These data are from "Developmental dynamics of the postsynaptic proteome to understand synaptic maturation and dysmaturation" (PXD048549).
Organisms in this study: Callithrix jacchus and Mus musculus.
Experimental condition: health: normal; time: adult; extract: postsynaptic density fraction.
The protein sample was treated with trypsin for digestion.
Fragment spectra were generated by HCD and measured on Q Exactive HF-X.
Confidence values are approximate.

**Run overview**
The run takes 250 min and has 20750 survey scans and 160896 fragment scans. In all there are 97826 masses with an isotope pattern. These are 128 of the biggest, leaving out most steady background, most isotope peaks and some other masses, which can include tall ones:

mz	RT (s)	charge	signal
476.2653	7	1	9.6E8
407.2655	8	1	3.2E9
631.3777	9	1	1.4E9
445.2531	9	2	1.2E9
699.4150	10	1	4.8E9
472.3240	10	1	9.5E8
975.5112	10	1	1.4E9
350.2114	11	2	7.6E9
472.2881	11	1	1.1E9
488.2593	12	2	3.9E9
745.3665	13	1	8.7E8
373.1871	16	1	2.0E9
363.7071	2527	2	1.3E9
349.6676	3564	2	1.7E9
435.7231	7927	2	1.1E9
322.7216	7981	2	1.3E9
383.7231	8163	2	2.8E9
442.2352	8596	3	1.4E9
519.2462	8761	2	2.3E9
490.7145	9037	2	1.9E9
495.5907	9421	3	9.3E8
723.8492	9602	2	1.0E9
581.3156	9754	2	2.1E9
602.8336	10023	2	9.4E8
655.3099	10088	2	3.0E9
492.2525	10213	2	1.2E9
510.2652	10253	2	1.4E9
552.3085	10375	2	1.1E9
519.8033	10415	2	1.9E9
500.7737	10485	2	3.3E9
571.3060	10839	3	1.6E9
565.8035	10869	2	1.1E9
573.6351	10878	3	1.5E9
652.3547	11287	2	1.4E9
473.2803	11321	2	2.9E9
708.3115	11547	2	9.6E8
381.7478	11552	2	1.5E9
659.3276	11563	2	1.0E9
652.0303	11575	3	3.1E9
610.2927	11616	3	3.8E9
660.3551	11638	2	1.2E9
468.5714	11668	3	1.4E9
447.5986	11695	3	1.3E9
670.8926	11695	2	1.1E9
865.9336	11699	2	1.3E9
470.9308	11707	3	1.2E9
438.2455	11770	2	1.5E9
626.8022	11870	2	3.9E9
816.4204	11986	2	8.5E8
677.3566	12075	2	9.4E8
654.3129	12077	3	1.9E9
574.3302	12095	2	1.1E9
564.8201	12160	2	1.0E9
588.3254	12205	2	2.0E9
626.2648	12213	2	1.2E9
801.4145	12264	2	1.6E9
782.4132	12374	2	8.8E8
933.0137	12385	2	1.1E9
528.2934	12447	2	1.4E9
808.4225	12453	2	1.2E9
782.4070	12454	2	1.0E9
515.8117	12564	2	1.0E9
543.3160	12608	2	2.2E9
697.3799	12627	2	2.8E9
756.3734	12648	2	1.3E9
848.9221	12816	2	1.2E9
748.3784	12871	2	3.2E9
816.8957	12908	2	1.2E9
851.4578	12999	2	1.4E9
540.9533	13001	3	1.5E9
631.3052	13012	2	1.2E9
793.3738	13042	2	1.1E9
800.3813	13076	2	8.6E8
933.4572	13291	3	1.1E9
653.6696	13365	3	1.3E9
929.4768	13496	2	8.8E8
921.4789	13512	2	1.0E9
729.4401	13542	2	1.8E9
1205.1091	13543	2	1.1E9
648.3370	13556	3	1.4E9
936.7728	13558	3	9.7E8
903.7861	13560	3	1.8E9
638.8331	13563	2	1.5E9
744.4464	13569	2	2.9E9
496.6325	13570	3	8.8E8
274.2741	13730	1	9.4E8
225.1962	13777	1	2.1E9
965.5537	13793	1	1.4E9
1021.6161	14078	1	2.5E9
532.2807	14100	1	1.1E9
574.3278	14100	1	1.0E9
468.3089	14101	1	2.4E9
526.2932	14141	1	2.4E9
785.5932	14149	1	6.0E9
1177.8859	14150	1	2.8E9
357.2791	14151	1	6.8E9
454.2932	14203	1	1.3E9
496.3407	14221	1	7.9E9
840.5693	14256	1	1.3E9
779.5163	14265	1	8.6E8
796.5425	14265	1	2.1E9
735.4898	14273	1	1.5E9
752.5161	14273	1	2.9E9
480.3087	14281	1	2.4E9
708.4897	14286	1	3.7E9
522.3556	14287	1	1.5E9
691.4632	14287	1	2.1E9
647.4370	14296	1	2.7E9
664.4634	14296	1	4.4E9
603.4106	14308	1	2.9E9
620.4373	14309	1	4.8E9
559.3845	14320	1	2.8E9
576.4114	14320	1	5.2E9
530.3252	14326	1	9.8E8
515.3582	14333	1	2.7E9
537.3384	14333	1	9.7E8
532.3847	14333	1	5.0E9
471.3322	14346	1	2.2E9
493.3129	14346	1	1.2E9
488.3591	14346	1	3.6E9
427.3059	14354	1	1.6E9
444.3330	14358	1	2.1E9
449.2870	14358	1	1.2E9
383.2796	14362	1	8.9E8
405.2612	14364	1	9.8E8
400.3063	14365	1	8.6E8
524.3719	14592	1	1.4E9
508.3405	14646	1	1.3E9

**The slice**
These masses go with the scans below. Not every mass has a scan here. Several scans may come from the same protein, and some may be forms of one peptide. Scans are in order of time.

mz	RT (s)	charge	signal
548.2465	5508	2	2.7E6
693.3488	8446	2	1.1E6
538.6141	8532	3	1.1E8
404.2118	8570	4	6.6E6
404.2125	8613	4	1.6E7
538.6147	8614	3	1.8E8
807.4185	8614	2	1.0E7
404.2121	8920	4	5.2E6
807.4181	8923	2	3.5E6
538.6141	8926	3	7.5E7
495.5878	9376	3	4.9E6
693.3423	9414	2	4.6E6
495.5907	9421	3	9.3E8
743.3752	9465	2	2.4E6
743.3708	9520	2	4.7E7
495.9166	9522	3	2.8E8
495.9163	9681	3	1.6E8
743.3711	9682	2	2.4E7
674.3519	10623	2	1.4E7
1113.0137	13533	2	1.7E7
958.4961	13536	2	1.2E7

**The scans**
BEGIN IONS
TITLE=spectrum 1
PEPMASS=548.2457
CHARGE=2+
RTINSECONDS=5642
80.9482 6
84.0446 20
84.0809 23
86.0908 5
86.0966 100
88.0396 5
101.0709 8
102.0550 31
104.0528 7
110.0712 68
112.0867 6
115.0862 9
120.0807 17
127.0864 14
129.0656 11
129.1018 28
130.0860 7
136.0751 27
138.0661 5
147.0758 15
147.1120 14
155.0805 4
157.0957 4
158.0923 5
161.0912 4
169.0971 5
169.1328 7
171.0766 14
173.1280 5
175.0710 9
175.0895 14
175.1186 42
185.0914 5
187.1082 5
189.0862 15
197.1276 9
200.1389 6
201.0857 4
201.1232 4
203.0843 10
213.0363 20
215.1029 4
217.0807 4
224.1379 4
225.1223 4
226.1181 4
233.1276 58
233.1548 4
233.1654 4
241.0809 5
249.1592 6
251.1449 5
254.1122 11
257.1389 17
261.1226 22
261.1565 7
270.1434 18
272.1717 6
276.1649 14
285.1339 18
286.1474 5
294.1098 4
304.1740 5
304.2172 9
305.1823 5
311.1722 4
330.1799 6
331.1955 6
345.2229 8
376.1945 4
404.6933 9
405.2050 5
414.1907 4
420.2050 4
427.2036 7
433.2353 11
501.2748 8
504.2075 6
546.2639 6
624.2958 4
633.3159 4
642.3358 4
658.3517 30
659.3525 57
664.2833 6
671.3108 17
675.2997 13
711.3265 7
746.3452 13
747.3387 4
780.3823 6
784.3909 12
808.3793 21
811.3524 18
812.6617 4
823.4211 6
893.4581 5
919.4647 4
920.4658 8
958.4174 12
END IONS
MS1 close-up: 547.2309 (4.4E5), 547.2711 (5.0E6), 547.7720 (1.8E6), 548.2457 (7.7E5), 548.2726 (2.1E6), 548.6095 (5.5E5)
Proposed sequence: HFFSGDETR
ID confidence: 0.99
Also possible: none in contention
From: 2',3'-cyclic-nucleotide 3'-phosphodiesterase (CNP, A0A8I3X301)
Explained peaks: 84.0446 immonium E-18 | 88.0396 immonium D | 102.0550 immonium E | 110.0712 immonium H | 112.0867 immonium R-17 | 120.0807 immonium F | 158.0923 y1-17 | 175.1186 y1 | 257.1389 a2 | 276.1649 y2 | 285.1339 b2 | 405.2050 y3 | 414.1907 b3-18 | 664.2833 y6 | 811.3524 y7 | 958.4174 y8

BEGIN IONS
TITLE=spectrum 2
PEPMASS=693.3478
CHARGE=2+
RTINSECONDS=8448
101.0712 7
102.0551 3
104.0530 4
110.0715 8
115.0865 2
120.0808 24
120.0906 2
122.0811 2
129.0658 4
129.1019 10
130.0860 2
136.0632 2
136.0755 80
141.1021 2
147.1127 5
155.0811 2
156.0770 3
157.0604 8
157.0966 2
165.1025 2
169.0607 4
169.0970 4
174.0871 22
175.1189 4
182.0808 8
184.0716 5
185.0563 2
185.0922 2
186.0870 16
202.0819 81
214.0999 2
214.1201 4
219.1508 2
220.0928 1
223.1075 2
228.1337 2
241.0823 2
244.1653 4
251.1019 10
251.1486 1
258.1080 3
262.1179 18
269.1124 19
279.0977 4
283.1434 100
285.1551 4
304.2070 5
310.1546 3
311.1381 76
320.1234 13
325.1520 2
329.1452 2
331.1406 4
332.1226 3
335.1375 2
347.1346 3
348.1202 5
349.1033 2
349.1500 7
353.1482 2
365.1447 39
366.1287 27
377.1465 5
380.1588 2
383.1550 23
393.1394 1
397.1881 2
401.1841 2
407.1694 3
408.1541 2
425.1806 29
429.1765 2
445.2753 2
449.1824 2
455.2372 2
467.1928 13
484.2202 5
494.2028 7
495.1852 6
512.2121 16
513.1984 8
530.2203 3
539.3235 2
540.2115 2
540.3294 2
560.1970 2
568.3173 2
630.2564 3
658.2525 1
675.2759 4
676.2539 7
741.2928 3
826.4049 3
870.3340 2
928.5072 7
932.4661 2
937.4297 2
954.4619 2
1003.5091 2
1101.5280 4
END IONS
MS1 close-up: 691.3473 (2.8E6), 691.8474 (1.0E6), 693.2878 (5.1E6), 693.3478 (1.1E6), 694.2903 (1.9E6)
Proposed sequence: GQVFQEELGNHK
ID confidence: 0.70
Also possible: none in contention
From: 2',3'-cyclic-nucleotide 3'-phosphodiesterase (CNP, A0A8I3X301), if the peptide is right
Explained peaks: 101.0712 immonium Q | 102.0551 immonium E | 110.0715 immonium H | 120.0808 immonium F | 129.1019 y1-18 | 130.0860 y1-17 | 147.1127 y1 | 169.0607 b2-17 | 186.0870 b2 | 285.1551 b3 | 455.2372 y4 | 568.3173 y5 | 826.4049 y7 | 937.4297 y8-17 | 954.4619 y8 | 1101.5280 y9

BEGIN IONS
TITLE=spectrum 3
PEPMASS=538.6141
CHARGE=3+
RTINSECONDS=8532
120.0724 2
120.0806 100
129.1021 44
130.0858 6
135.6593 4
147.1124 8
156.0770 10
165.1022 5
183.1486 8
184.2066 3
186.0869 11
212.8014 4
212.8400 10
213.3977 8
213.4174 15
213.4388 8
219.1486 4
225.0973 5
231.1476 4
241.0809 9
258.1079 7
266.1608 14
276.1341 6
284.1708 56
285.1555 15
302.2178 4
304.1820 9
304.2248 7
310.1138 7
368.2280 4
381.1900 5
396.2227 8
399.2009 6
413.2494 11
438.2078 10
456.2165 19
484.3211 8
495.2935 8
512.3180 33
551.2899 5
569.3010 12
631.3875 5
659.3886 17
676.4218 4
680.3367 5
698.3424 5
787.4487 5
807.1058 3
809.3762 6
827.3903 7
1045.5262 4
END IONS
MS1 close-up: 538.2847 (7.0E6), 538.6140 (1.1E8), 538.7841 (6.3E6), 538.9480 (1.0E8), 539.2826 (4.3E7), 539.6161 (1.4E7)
Proposed sequence: KVGQVFQEELGN(+0.98)HK
ID confidence: 0.99
Also possible: none in contention
From: 2',3'-cyclic-nucleotide 3'-phosphodiesterase (CNP, A0A8I3X301)
Explained peaks: 120.0806 immonium F | 129.1021 y1-18 | 130.0858 y1-17 | 147.1124 y1 | 186.0869 int. GQ | 258.1079 int. QE | 266.1608 y2-18 | 276.1341 int. FQ | 284.1708 y2 | 285.1555 y5^2 | 310.1138 int. GN(+0.98)H | 381.1900 y3-18 | 396.2227 b4-17 | 399.2009 y3 | 413.2494 b4 | 438.2078 y4-18 | 456.2165 y4 | 484.3211 a5 | 495.2935 b5-17 | 512.3180 b5 | 569.3010 y5 | 631.3875 a6 | 659.3886 b6 | 680.3367 y6-18 | 698.3424 y6 | 787.4487 b7 | 809.3762 y7-18 | 827.3903 y7 | 1045.5262 b9

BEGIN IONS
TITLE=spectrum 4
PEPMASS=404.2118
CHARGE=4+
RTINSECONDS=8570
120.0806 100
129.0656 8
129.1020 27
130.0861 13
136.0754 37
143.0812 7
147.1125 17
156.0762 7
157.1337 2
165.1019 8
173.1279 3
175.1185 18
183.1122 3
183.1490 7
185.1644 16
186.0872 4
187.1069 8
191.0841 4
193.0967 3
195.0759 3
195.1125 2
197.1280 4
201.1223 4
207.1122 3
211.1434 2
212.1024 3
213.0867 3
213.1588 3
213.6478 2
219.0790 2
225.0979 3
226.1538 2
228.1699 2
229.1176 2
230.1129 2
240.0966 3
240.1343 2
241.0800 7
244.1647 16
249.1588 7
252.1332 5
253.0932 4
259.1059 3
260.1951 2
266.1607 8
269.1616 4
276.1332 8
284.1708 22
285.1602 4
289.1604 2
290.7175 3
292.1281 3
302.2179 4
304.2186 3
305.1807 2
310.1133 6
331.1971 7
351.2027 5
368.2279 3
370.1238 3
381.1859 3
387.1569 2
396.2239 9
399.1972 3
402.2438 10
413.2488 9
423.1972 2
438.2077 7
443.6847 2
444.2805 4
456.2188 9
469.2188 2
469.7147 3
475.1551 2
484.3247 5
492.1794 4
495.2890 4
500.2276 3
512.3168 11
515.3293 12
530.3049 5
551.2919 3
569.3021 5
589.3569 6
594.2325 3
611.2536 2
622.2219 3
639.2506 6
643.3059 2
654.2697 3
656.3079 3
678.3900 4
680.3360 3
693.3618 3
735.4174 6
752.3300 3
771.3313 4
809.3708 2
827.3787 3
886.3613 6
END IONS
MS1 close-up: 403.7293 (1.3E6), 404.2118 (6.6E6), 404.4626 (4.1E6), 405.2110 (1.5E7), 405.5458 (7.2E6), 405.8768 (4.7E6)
Same neutral mass as scan 3, in a different charge state. The peaks in common include that scan's b4, b5, y1, y2, y3, y4, y5 and y7.
Proposed sequence: KVGQVFQEELGN(+0.98)HK
ID confidence: 0.99
Also possible: none in contention
From: 2',3'-cyclic-nucleotide 3'-phosphodiesterase (CNP, A0A8I3X301)
Explained peaks: 120.0806 immonium F | 129.1020 y1-18 | 130.0861 y1-17 | 147.1125 y1 | 211.1434 b2-17 | 228.1699 b2 | 266.1607 y2-18 | 284.1708 y2 | 310.1133 int. GN(+0.98)H | 381.1859 y3-18 | 396.2239 b4-17 | 399.1972 y3 | 413.2488 b4 | 423.1972 int. LGN(+0.98)H | 438.2077 y4-18 | 456.2188 y4 | 469.2188 y8-18^2 | 469.7147 y8-17^2 | 484.3247 a5 | 495.2890 b5-17 | 512.3168 b5 | 569.3021 y5 | 680.3360 y6-18 | 809.3708 y7-18 | 827.3787 y7

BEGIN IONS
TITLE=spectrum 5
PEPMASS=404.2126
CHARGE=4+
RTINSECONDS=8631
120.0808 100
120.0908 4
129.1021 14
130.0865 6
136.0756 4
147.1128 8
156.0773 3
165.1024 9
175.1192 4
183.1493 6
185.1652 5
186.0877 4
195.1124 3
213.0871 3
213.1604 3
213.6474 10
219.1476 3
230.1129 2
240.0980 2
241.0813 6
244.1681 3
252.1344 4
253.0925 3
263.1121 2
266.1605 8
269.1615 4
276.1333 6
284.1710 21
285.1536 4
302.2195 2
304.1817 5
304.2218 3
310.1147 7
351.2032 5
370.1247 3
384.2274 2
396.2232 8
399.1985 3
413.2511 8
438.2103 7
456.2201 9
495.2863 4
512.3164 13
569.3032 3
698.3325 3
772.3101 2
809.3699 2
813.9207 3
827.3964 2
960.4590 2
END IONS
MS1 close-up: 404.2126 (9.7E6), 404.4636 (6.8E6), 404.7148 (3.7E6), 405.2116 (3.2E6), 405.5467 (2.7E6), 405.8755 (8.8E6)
The same neutral mass as scan 3, in a different charge state, but 2 min later. Recurring here: scan 3's b5, y1, y2, y3, y4, y5, y5^2 and y7.
Proposed sequence: KVGQVFQEELGN(+0.98)HK
ID confidence: 0.99
Also possible: none in contention
From: 2',3'-cyclic-nucleotide 3'-phosphodiesterase (CNP, A0A8I3X301)
Explained peaks: 120.0808 immonium F | 129.1021 y1-18 | 130.0865 y1-17 | 147.1128 y1 | 186.0877 int. GQ | 253.0925 int. N(+0.98)H | 266.1605 y2-18 | 276.1333 int. FQ | 284.1710 y2 | 285.1536 y5^2 | 310.1147 int. GN(+0.98)H | 396.2232 b4-17 | 399.1985 y3 | 413.2511 b4 | 438.2103 y4-18 | 456.2201 y4 | 512.3164 b5 | 569.3032 y5 | 827.3964 y7

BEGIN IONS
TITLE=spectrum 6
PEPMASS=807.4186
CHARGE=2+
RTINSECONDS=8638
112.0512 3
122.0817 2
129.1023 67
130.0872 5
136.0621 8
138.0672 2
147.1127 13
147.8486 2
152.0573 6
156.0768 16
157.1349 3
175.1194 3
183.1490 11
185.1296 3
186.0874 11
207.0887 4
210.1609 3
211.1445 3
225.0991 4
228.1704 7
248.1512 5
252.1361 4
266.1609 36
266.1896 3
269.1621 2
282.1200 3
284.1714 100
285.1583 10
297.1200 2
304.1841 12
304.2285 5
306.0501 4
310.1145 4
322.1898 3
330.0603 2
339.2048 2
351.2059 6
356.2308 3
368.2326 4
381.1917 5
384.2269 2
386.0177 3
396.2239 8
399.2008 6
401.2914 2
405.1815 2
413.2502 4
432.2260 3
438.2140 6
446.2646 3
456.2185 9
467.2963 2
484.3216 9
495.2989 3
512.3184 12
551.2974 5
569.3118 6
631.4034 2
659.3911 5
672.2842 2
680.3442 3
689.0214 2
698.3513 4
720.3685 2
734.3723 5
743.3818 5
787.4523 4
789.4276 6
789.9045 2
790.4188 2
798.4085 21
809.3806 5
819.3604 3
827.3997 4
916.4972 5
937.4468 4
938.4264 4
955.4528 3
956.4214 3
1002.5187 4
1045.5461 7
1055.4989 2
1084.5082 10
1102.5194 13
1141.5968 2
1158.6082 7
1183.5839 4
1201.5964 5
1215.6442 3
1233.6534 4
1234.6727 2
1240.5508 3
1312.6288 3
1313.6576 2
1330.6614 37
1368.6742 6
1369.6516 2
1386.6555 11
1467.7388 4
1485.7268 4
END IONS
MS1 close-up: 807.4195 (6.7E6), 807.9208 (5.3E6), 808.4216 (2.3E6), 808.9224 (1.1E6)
The same neutral mass as scan 5, in a different charge state and at about the same time. Shared peaks include scan 5's b4, b5, y1, y2, y3, y4, y5 and y7.
Proposed sequence: KVGQVFQEELGN(+0.98)HK
ID confidence: 0.99
Also possible: none in contention
From: 2',3'-cyclic-nucleotide 3'-phosphodiesterase (CNP, A0A8I3X301)
Explained peaks: 129.1023 y1-18 | 130.0872 y1-17 | 147.1127 y1 | 186.0874 int. GQ | 210.1609 b2-18 | 211.1445 b2-17 | 228.1704 b2 | 266.1609 y2-18 | 284.1714 y2 | 285.1583 int. VGQ | 310.1145 int. GN(+0.98)H | 381.1917 y3-18 | 384.2269 int. VGQV | 396.2239 b4-17 | 399.2008 y3 | 405.1815 int. FQE | 413.2502 b4 | 432.2260 int. GQVF | 438.2140 y4-18 | 456.2185 y4 | 495.2989 b5-17 | 512.3184 b5 | 569.3118 y5 | 659.3911 b6 | 680.3442 y6-18 | 698.3513 y6 | 734.3723 b13^2 | 743.3818 y13^2 | 787.4523 b7 | 798.4085 parent-18^2 | 809.3806 y7-18 | 827.3997 y7 | 916.4972 b8 | 937.4468 y8-18 | 938.4264 y8-17 | 955.4528 y8 | 1045.5461 b9 | 1084.5082 y9-18 | 1102.5194 y9 | 1141.5968 b10-17 | 1158.6082 b10 | 1183.5839 y10-18 | 1201.5964 y10 | 1215.6442 b11 | 1312.6288 b12-18 | 1313.6576 b12-17 | 1330.6614 b12 | 1368.6742 y12-18 | 1369.6516 y12-17 | 1386.6555 y12 | 1467.7388 b13 | 1485.7268 y13

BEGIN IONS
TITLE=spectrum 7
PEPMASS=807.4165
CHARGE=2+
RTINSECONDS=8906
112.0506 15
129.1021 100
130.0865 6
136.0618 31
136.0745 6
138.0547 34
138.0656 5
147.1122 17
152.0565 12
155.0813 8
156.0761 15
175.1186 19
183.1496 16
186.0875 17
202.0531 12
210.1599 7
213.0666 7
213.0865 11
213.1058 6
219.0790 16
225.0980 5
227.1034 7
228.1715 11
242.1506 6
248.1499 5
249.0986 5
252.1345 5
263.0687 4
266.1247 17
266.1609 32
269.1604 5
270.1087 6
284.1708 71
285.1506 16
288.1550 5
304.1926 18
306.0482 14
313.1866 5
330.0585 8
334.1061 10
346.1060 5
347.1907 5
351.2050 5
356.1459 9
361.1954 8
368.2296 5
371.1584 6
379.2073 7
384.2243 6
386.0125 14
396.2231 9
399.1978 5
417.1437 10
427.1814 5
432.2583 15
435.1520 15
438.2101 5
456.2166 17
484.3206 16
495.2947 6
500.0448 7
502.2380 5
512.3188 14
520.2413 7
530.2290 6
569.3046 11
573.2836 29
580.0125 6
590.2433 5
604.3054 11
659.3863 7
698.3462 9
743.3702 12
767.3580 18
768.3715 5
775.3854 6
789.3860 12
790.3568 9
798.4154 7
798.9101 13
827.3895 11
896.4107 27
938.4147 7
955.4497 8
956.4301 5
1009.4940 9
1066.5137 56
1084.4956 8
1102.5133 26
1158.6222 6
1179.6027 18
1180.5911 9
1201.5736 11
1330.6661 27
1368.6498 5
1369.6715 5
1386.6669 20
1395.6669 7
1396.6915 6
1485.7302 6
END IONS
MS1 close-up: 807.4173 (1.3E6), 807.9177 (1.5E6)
Same neutral mass as scan 4, in a different charge state, but 6 min later. The peaks in common include scan 4's b2, b5, y1, y2, y3, y4, y5 and y7.
Proposed sequence: KVGQVFQEELGN(+0.98)HK
ID confidence: 0.99
Also possible: none in contention
From: 2',3'-cyclic-nucleotide 3'-phosphodiesterase (CNP, A0A8I3X301)
Explained peaks: 129.1021 y1-18 | 130.0865 y1-17 | 147.1122 y1 | 210.1599 b2-18 | 228.1715 b2 | 266.1609 y2-18 | 284.1708 y2 | 384.2243 int. VGQV | 396.2231 b4-17 | 399.1978 y3 | 438.2101 y4-18 | 456.2166 y4 | 484.3206 a5 | 495.2947 b5-17 | 512.3188 b5 | 569.3046 y5 | 659.3863 b6 | 698.3462 y6 | 743.3702 y13^2 | 798.4154 parent-18^2 | 798.9101 parent-17^2 | 827.3895 y7 | 938.4147 y8-17 | 955.4497 y8 | 1084.4956 y9-18 | 1102.5133 y9 | 1158.6222 b10 | 1201.5736 y10 | 1330.6661 b12 | 1368.6498 y12-18 | 1386.6669 y12 | 1485.7302 y13

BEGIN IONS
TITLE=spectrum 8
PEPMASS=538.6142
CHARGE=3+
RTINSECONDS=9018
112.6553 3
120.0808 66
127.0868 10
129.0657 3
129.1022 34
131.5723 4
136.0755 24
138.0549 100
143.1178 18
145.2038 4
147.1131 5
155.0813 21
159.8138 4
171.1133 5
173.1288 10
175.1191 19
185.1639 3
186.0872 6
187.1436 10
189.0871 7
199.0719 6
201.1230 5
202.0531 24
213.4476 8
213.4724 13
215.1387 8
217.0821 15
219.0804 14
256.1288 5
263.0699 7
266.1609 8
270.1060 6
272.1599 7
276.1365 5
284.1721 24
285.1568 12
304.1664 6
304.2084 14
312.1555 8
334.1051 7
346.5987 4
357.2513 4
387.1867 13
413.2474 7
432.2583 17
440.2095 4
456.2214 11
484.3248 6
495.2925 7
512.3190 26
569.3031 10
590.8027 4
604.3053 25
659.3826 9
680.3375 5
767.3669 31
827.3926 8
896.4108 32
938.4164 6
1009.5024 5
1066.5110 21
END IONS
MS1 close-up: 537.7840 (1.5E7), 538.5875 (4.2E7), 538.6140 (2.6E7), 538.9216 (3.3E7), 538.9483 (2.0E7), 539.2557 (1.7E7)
Same precursor as scan 3, but 8 min later. Shared peaks include that scan's b5, b6, y1, y2, y4, y5, y5^2 and y7.
Proposed sequence: KVGQVFQEELGN(+0.98)HK
ID confidence: 0.98
Also possible: none in contention
From: 2',3'-cyclic-nucleotide 3'-phosphodiesterase (CNP, A0A8I3X301)
Explained peaks: 120.0808 immonium F | 129.1022 y1-18 | 147.1131 y1 | 266.1609 y2-18 | 284.1721 y2 | 285.1568 y5^2 | 413.2474 b4 | 456.2214 y4 | 484.3248 a5 | 495.2925 b5-17 | 512.3190 b5 | 569.3031 y5 | 659.3826 b6 | 680.3375 y6-18 | 827.3926 y7 | 938.4164 y8-17

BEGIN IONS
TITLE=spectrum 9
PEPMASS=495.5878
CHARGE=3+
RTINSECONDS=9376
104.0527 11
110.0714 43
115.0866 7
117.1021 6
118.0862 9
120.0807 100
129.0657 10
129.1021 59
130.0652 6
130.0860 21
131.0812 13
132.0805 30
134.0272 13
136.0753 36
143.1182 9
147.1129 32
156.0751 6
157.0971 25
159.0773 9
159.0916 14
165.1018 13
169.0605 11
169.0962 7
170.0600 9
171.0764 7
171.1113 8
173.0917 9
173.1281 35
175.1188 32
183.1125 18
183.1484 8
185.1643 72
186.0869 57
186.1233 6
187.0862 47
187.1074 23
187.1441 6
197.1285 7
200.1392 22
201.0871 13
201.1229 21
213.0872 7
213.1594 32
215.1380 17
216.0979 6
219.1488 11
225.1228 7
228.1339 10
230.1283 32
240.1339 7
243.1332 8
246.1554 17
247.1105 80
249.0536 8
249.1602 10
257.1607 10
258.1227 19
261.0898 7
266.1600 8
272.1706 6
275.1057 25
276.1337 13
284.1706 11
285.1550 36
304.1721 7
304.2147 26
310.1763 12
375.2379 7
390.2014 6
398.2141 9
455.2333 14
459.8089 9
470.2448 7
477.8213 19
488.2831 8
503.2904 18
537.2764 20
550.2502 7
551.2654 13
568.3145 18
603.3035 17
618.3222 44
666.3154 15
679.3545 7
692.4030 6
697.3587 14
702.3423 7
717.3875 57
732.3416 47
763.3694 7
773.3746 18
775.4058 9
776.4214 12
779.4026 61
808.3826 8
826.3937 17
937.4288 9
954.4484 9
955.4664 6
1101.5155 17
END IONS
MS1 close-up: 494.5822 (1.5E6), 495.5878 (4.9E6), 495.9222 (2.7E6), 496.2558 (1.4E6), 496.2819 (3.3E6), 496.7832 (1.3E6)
Proposed sequence: VGQVFQEELGNHK
ID confidence: 0.99
Also possible: none in contention
From: 2',3'-cyclic-nucleotide 3'-phosphodiesterase (CNP, A0A8I3X301)
Explained peaks: 110.0714 immonium H | 120.0807 immonium F | 129.1021 a2 | 130.0860 y1-17 | 147.1129 y1 | 157.0971 b2 | 257.1607 a3 | 266.1600 y2-18 | 284.1706 y2 | 285.1550 b3 | 398.2141 y3 | 455.2333 y4 | 551.2654 y9^2 | 568.3145 y5 | 679.3545 y6-18 | 697.3587 y6 | 808.3826 y7-18 | 826.3937 y7 | 937.4288 y8-17 | 954.4484 y8 | 1101.5155 y9

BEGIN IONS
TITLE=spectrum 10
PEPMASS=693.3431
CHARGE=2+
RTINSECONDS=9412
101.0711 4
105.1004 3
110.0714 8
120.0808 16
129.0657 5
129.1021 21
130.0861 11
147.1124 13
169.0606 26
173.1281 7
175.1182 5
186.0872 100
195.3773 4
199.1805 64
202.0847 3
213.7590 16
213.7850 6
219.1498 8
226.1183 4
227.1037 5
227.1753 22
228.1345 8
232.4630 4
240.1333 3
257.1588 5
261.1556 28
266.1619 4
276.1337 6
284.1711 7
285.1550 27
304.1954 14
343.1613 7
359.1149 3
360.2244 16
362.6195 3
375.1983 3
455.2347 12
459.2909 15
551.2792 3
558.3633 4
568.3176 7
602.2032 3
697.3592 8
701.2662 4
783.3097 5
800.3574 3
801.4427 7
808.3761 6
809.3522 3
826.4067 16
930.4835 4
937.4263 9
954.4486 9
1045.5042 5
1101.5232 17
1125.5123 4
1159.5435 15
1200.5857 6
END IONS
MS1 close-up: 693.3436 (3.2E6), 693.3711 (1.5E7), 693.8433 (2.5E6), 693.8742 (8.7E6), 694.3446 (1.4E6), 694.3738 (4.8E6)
Against scan 9, the neutral mass is about 99.07 Da lighter. Recurring here: scan 9's y1, y2, y4, y5, y6, y7, y8 and y9. Shifted by that mass: scan 9's b3 to 186.0872 (b2 here).
Proposed sequence: GQVFQEELGNHK
ID confidence: 0.99
Also possible: none in contention
From: 2',3'-cyclic-nucleotide 3'-phosphodiesterase (CNP, A0A8I3X301)
Explained peaks: 101.0711 immonium Q | 110.0714 immonium H | 120.0808 immonium F | 129.1021 y1-18 | 130.0861 y1-17 | 147.1124 y1 | 169.0606 b2-17 | 186.0872 b2 | 228.1345 int. QV | 257.1588 a3 | 266.1619 y2-18 | 276.1337 int. FQ | 284.1711 y2 | 285.1550 b3 | 455.2347 y4 | 568.3176 y5 | 697.3592 y6 | 800.3574 b7-18 | 826.4067 y7 | 937.4263 y8-17 | 954.4486 y8 | 1101.5232 y9 | 1200.5857 y10

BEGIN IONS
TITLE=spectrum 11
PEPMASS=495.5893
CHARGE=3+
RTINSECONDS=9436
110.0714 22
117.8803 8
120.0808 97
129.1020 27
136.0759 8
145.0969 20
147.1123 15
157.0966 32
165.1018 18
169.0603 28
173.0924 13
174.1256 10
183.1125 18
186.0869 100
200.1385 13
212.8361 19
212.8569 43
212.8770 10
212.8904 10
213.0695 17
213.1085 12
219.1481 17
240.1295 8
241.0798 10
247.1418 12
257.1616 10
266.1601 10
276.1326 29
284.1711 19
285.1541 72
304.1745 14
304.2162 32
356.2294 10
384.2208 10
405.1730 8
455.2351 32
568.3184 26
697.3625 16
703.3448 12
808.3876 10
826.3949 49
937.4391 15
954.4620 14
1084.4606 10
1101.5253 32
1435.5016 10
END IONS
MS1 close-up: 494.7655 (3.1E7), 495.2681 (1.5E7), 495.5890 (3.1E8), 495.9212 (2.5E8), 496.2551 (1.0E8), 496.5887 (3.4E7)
The same precursor as scan 9. Recurring here: scan 9's y1, y2, y4, y5, y6, y7, y8 and y9.
Proposed sequence: VGQVFQEELGNHK
ID confidence: 0.99
Also possible: none in contention
From: 2',3'-cyclic-nucleotide 3'-phosphodiesterase (CNP, A0A8I3X301)
Explained peaks: 110.0714 immonium H | 120.0808 immonium F | 129.1020 a2 | 147.1123 y1 | 157.0966 b2 | 186.0869 int. GQ | 219.1481 int. VF-28 | 247.1418 int. VF | 257.1616 a3 | 266.1601 y2-18 | 276.1326 int. FQ | 284.1711 y2 | 285.1541 b3 | 356.2294 a4 | 384.2208 b4 | 405.1730 int. FQE | 455.2351 y4 | 568.3184 y5 | 697.3625 y6 | 808.3876 y7-18 | 826.3949 y7 | 937.4391 y8-17 | 954.4620 y8 | 1101.5253 y9

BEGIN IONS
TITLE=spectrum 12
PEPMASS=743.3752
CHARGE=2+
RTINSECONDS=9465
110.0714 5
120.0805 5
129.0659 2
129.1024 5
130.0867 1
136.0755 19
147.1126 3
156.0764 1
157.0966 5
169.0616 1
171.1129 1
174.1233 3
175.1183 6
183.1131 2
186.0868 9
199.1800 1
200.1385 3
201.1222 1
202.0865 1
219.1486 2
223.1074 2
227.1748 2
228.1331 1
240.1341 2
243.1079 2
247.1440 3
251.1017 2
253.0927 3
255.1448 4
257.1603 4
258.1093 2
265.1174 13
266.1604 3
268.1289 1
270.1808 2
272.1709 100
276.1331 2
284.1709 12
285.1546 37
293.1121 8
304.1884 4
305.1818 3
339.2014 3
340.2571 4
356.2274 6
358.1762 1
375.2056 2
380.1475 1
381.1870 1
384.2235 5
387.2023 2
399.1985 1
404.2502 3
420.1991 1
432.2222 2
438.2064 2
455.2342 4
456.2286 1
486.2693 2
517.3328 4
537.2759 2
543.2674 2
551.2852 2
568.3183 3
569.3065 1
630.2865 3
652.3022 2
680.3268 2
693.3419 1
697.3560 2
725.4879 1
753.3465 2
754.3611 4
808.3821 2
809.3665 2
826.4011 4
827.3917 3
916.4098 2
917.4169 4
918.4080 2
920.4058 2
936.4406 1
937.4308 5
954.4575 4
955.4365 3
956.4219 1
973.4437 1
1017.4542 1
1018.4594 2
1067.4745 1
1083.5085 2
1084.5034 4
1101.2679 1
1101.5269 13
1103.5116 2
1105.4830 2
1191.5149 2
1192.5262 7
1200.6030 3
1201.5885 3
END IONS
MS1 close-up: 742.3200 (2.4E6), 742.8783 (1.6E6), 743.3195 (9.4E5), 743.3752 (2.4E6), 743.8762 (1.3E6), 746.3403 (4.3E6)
Proposed sequence: VGQVFQEELGNHK picked at isotope +1
ID confidence: 0.90
Also possible: none in contention
From: 2',3'-cyclic-nucleotide 3'-phosphodiesterase (CNP, A0A8I3X301)
Explained peaks: 110.0714 immonium H | 120.0805 immonium F | 129.1024 a2 | 130.0867 y1-17 | 147.1126 y1 | 157.0966 b2 | 257.1603 a3 | 266.1604 y2-18 | 268.1289 b3-17 | 284.1709 y2 | 285.1546 b3 | 356.2274 a4 | 381.1870 y3-17 | 384.2235 b4 | 432.2222 int. GQVF | 438.2064 y4-17 | 455.2342 y4 | 551.2852 y5-17 | 568.3183 y5 | 680.3268 y6-17 | 693.3419 y12^2 | 697.3560 y6 | 826.4011 y7 | 936.4406 y8-18 | 937.4308 y8-17 | 954.4575 y8 | 1083.5085 y9-18 | 1084.5034 y9-17 | 1101.5269 y9 | 1200.6030 y10 | 1201.5885 b11

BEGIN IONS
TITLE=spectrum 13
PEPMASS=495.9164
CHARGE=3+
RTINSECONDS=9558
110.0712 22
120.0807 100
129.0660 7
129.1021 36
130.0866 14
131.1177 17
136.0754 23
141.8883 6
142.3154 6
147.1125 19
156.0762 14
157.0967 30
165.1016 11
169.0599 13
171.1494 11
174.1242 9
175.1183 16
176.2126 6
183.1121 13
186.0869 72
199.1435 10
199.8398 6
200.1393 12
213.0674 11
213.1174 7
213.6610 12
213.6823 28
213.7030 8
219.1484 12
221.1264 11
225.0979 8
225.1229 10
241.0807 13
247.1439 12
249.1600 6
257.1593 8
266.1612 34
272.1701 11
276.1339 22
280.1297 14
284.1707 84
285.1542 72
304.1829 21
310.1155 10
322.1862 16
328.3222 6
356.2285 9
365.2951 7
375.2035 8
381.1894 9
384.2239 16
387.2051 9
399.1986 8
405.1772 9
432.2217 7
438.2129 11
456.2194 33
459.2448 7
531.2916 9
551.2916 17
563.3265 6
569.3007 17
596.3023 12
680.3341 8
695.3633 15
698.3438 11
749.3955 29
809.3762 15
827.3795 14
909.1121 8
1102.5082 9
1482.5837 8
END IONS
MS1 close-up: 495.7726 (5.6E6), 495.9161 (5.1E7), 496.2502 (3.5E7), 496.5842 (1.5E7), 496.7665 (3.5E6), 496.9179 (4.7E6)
Against scan 11, this peptide measures about 0.98 Da heavier. The peaks in common include that scan's b2, b3, b4, y1 and y2. Moved by the same mass: that scan's y4 to 456.2194, y5 to 569.3007, y6 to 698.3438, y7 to 827.3795, y9 to 1102.5082.
Proposed sequence: VGQVFQEELGN(+0.98)HK
ID confidence: 0.99
Also possible: none in contention
From: 2',3'-cyclic-nucleotide 3'-phosphodiesterase (CNP, A0A8I3X301)
Explained peaks: 110.0712 immonium H | 120.0807 immonium F | 129.1021 a2 | 130.0866 y1-17 | 147.1125 y1 | 157.0967 b2 | 186.0869 int. GQ | 219.1484 int. VF-28 | 247.1439 int. VF | 257.1593 a3 | 266.1612 y2-18 | 276.1339 int. FQ | 284.1707 y2 | 285.1542 b3 | 310.1155 int. GN(+0.98)H | 356.2285 a4 | 375.2035 int. QVF | 381.1894 y3-18 | 384.2239 b4 | 399.1986 y3 | 405.1772 int. FQE | 432.2217 int. GQVF | 456.2194 y4 | 531.2916 b5 | 569.3007 y5 | 680.3341 y6-18 | 698.3438 y6 | 809.3762 y7-18 | 827.3795 y7 | 1102.5082 y9

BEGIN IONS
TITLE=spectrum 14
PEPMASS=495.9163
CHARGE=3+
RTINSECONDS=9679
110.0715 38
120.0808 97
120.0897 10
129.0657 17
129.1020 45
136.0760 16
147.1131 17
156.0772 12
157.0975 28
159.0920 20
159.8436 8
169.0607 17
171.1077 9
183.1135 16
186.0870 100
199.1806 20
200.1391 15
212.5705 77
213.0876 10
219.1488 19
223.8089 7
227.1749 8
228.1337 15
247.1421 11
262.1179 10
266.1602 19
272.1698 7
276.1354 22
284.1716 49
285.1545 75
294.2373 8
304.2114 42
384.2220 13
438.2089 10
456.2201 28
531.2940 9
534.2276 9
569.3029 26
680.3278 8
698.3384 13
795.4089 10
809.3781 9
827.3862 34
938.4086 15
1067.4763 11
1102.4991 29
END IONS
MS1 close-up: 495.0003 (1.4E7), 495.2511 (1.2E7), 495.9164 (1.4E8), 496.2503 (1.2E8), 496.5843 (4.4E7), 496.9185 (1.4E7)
The same precursor as scan 13, but 2 min later. The peaks in common include scan 13's b5, y1, y2, y4, y5, y6, y7 and y9.
Proposed sequence: VGQVFQEELGN(+0.98)HK
ID confidence: 0.98
Also possible: none in contention
From: 2',3'-cyclic-nucleotide 3'-phosphodiesterase (CNP, A0A8I3X301)
Explained peaks: 110.0715 immonium H | 120.0808 immonium F | 129.1020 a2 | 147.1131 y1 | 157.0975 b2 | 186.0870 int. GQ | 200.1391 int. QV-28 | 219.1488 int. VF-28 | 228.1337 int. QV | 247.1421 int. VF | 266.1602 y2-18 | 276.1354 int. FQ | 284.1716 y2 | 285.1545 b3 | 384.2220 b4 | 438.2089 y4-18 | 456.2201 y4 | 531.2940 b5 | 569.3029 y5 | 680.3278 y6-18 | 698.3384 y6 | 809.3781 y7-18 | 827.3862 y7 | 938.4086 y8-17 | 1102.4991 y9

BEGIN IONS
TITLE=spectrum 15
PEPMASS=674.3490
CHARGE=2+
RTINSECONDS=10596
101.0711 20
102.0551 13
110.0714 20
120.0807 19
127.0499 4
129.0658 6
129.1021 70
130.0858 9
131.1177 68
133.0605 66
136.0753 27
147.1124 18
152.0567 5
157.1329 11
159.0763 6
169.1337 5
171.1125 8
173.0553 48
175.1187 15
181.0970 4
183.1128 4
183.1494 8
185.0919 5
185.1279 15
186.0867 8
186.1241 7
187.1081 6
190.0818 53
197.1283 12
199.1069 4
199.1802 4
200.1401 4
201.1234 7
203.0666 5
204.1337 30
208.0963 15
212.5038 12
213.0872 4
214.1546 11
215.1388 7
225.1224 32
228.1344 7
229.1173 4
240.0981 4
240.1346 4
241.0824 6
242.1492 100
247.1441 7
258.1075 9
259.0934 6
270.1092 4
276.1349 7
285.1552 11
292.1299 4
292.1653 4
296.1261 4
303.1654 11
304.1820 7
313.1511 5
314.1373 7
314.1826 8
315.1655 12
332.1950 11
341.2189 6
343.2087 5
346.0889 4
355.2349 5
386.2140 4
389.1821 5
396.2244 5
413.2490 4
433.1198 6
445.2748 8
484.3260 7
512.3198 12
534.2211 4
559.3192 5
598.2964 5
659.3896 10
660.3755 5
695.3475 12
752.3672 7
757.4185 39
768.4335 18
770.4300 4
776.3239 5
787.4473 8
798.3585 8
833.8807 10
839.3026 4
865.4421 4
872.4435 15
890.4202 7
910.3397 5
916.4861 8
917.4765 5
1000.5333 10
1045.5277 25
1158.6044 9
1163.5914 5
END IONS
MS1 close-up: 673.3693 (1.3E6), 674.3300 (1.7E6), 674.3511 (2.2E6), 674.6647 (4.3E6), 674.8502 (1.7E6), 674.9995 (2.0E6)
Relative to scan 4, this peptide measures about 266.13 Da lighter. Shared peaks include scan 4's b4 and b5. Moved by the same mass: scan 4's y3 to 133.0605 (y1 here), y4 to 190.0818 (y2 here), y5 to 303.1654 (y3 here).
Proposed sequence: KVGQVFQEELGN
ID confidence: 0.99
Also possible: none in contention
From: 2',3'-cyclic-nucleotide 3'-phosphodiesterase (CNP, A0A8I3X301)
Explained peaks: 101.0711 immonium Q | 102.0551 immonium E | 120.0807 immonium F | 133.0605 y1 | 173.0553 y2-17 | 190.0818 y2 | 285.1552 y3-18 | 303.1654 y3 | 396.2244 b4-17 | 413.2490 b4 | 484.3260 a5 | 512.3198 b5 | 534.2211 int. FQEE | 659.3896 b6 | 787.4473 b7 | 916.4861 b8 | 1045.5277 b9 | 1158.6044 b10

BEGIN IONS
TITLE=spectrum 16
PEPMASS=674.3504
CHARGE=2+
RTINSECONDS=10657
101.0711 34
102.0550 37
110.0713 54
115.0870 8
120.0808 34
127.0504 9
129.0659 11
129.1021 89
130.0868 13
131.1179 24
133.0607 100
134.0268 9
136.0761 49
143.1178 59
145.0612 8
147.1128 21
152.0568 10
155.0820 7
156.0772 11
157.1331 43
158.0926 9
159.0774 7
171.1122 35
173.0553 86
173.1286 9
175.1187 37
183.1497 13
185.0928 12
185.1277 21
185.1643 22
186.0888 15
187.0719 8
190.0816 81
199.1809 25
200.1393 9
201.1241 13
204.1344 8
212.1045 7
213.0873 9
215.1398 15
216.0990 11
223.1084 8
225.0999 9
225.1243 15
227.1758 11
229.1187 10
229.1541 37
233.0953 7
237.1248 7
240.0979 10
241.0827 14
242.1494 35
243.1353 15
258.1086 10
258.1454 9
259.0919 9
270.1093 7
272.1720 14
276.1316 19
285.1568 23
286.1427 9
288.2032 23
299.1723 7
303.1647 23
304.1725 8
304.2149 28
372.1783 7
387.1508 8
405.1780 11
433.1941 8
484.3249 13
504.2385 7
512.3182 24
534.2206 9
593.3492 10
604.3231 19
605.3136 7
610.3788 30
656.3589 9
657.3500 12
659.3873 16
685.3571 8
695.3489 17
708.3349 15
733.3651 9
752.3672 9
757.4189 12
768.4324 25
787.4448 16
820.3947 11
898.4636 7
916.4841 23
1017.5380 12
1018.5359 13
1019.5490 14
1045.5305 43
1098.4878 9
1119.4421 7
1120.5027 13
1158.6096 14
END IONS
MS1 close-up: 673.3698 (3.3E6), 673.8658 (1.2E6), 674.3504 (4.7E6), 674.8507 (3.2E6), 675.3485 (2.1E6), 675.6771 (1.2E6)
Same precursor as scan 15. Shared peaks include that scan's b6, b7, b8, b9, b10, y1, y2 and y3.
Proposed sequence: KVGQVFQEELGN
ID confidence: 0.99
Also possible: none in contention
From: 2',3'-cyclic-nucleotide 3'-phosphodiesterase (CNP, A0A8I3X301)
Explained peaks: 101.0711 immonium Q | 102.0550 immonium E | 120.0808 immonium F | 133.0607 y1 | 173.0553 y2-17 | 190.0816 y2 | 285.1568 y3-18 | 286.1427 y3-17 | 303.1647 y3 | 372.1783 int. EEL | 387.1508 int. QEE | 405.1780 int. FQE | 484.3249 a5 | 512.3182 b5 | 534.2206 int. FQEE | 659.3873 b6 | 787.4448 b7 | 916.4841 b8 | 1017.5380 a9 | 1018.5359 a9 M+1 | 1045.5305 b9 | 1158.6096 b10

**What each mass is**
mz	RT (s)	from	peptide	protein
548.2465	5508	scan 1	HFFSGDETR	CNP
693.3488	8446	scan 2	GQVFQEELGNHK (uncertain)	CNP, if the peptide is right
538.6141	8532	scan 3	KVGQVFQEELGN(+0.98)HK	CNP
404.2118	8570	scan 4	KVGQVFQEELGN(+0.98)HK	CNP
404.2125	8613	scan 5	KVGQVFQEELGN(+0.98)HK	CNP
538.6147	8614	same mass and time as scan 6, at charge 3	KVGQVFQEELGN(+0.98)HK	CNP
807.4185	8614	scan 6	KVGQVFQEELGN(+0.98)HK	CNP
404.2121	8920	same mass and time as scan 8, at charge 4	KVGQVFQEELGN(+0.98)HK	CNP
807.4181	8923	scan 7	KVGQVFQEELGN(+0.98)HK	CNP
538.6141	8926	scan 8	KVGQVFQEELGN(+0.98)HK	CNP
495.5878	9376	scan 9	VGQVFQEELGNHK	CNP
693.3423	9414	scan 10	GQVFQEELGNHK	CNP
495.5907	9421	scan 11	VGQVFQEELGNHK	CNP
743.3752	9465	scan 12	VGQVFQEELGNHK picked at isotope +1	CNP
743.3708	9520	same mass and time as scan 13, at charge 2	VGQVFQEELGN(+0.98)HK	CNP
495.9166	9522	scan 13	VGQVFQEELGN(+0.98)HK	CNP
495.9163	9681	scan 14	VGQVFQEELGN(+0.98)HK	CNP
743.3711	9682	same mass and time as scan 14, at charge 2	VGQVFQEELGN(+0.98)HK	CNP
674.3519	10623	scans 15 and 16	KVGQVFQEELGN	CNP
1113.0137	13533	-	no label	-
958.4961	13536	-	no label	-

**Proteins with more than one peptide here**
- Scans 1, 3, 4, 5, 6, 7, 8, 9, 10, 11, 12, 13, 14, 15 and 16: 5 peptides of 2',3'-cyclic-nucleotide 3'-phosphodiesterase (CNP, A0A8I3X301). These scans cover residues 286-299 and 307-315 of its 503 residues. Scan 2 may belong here too.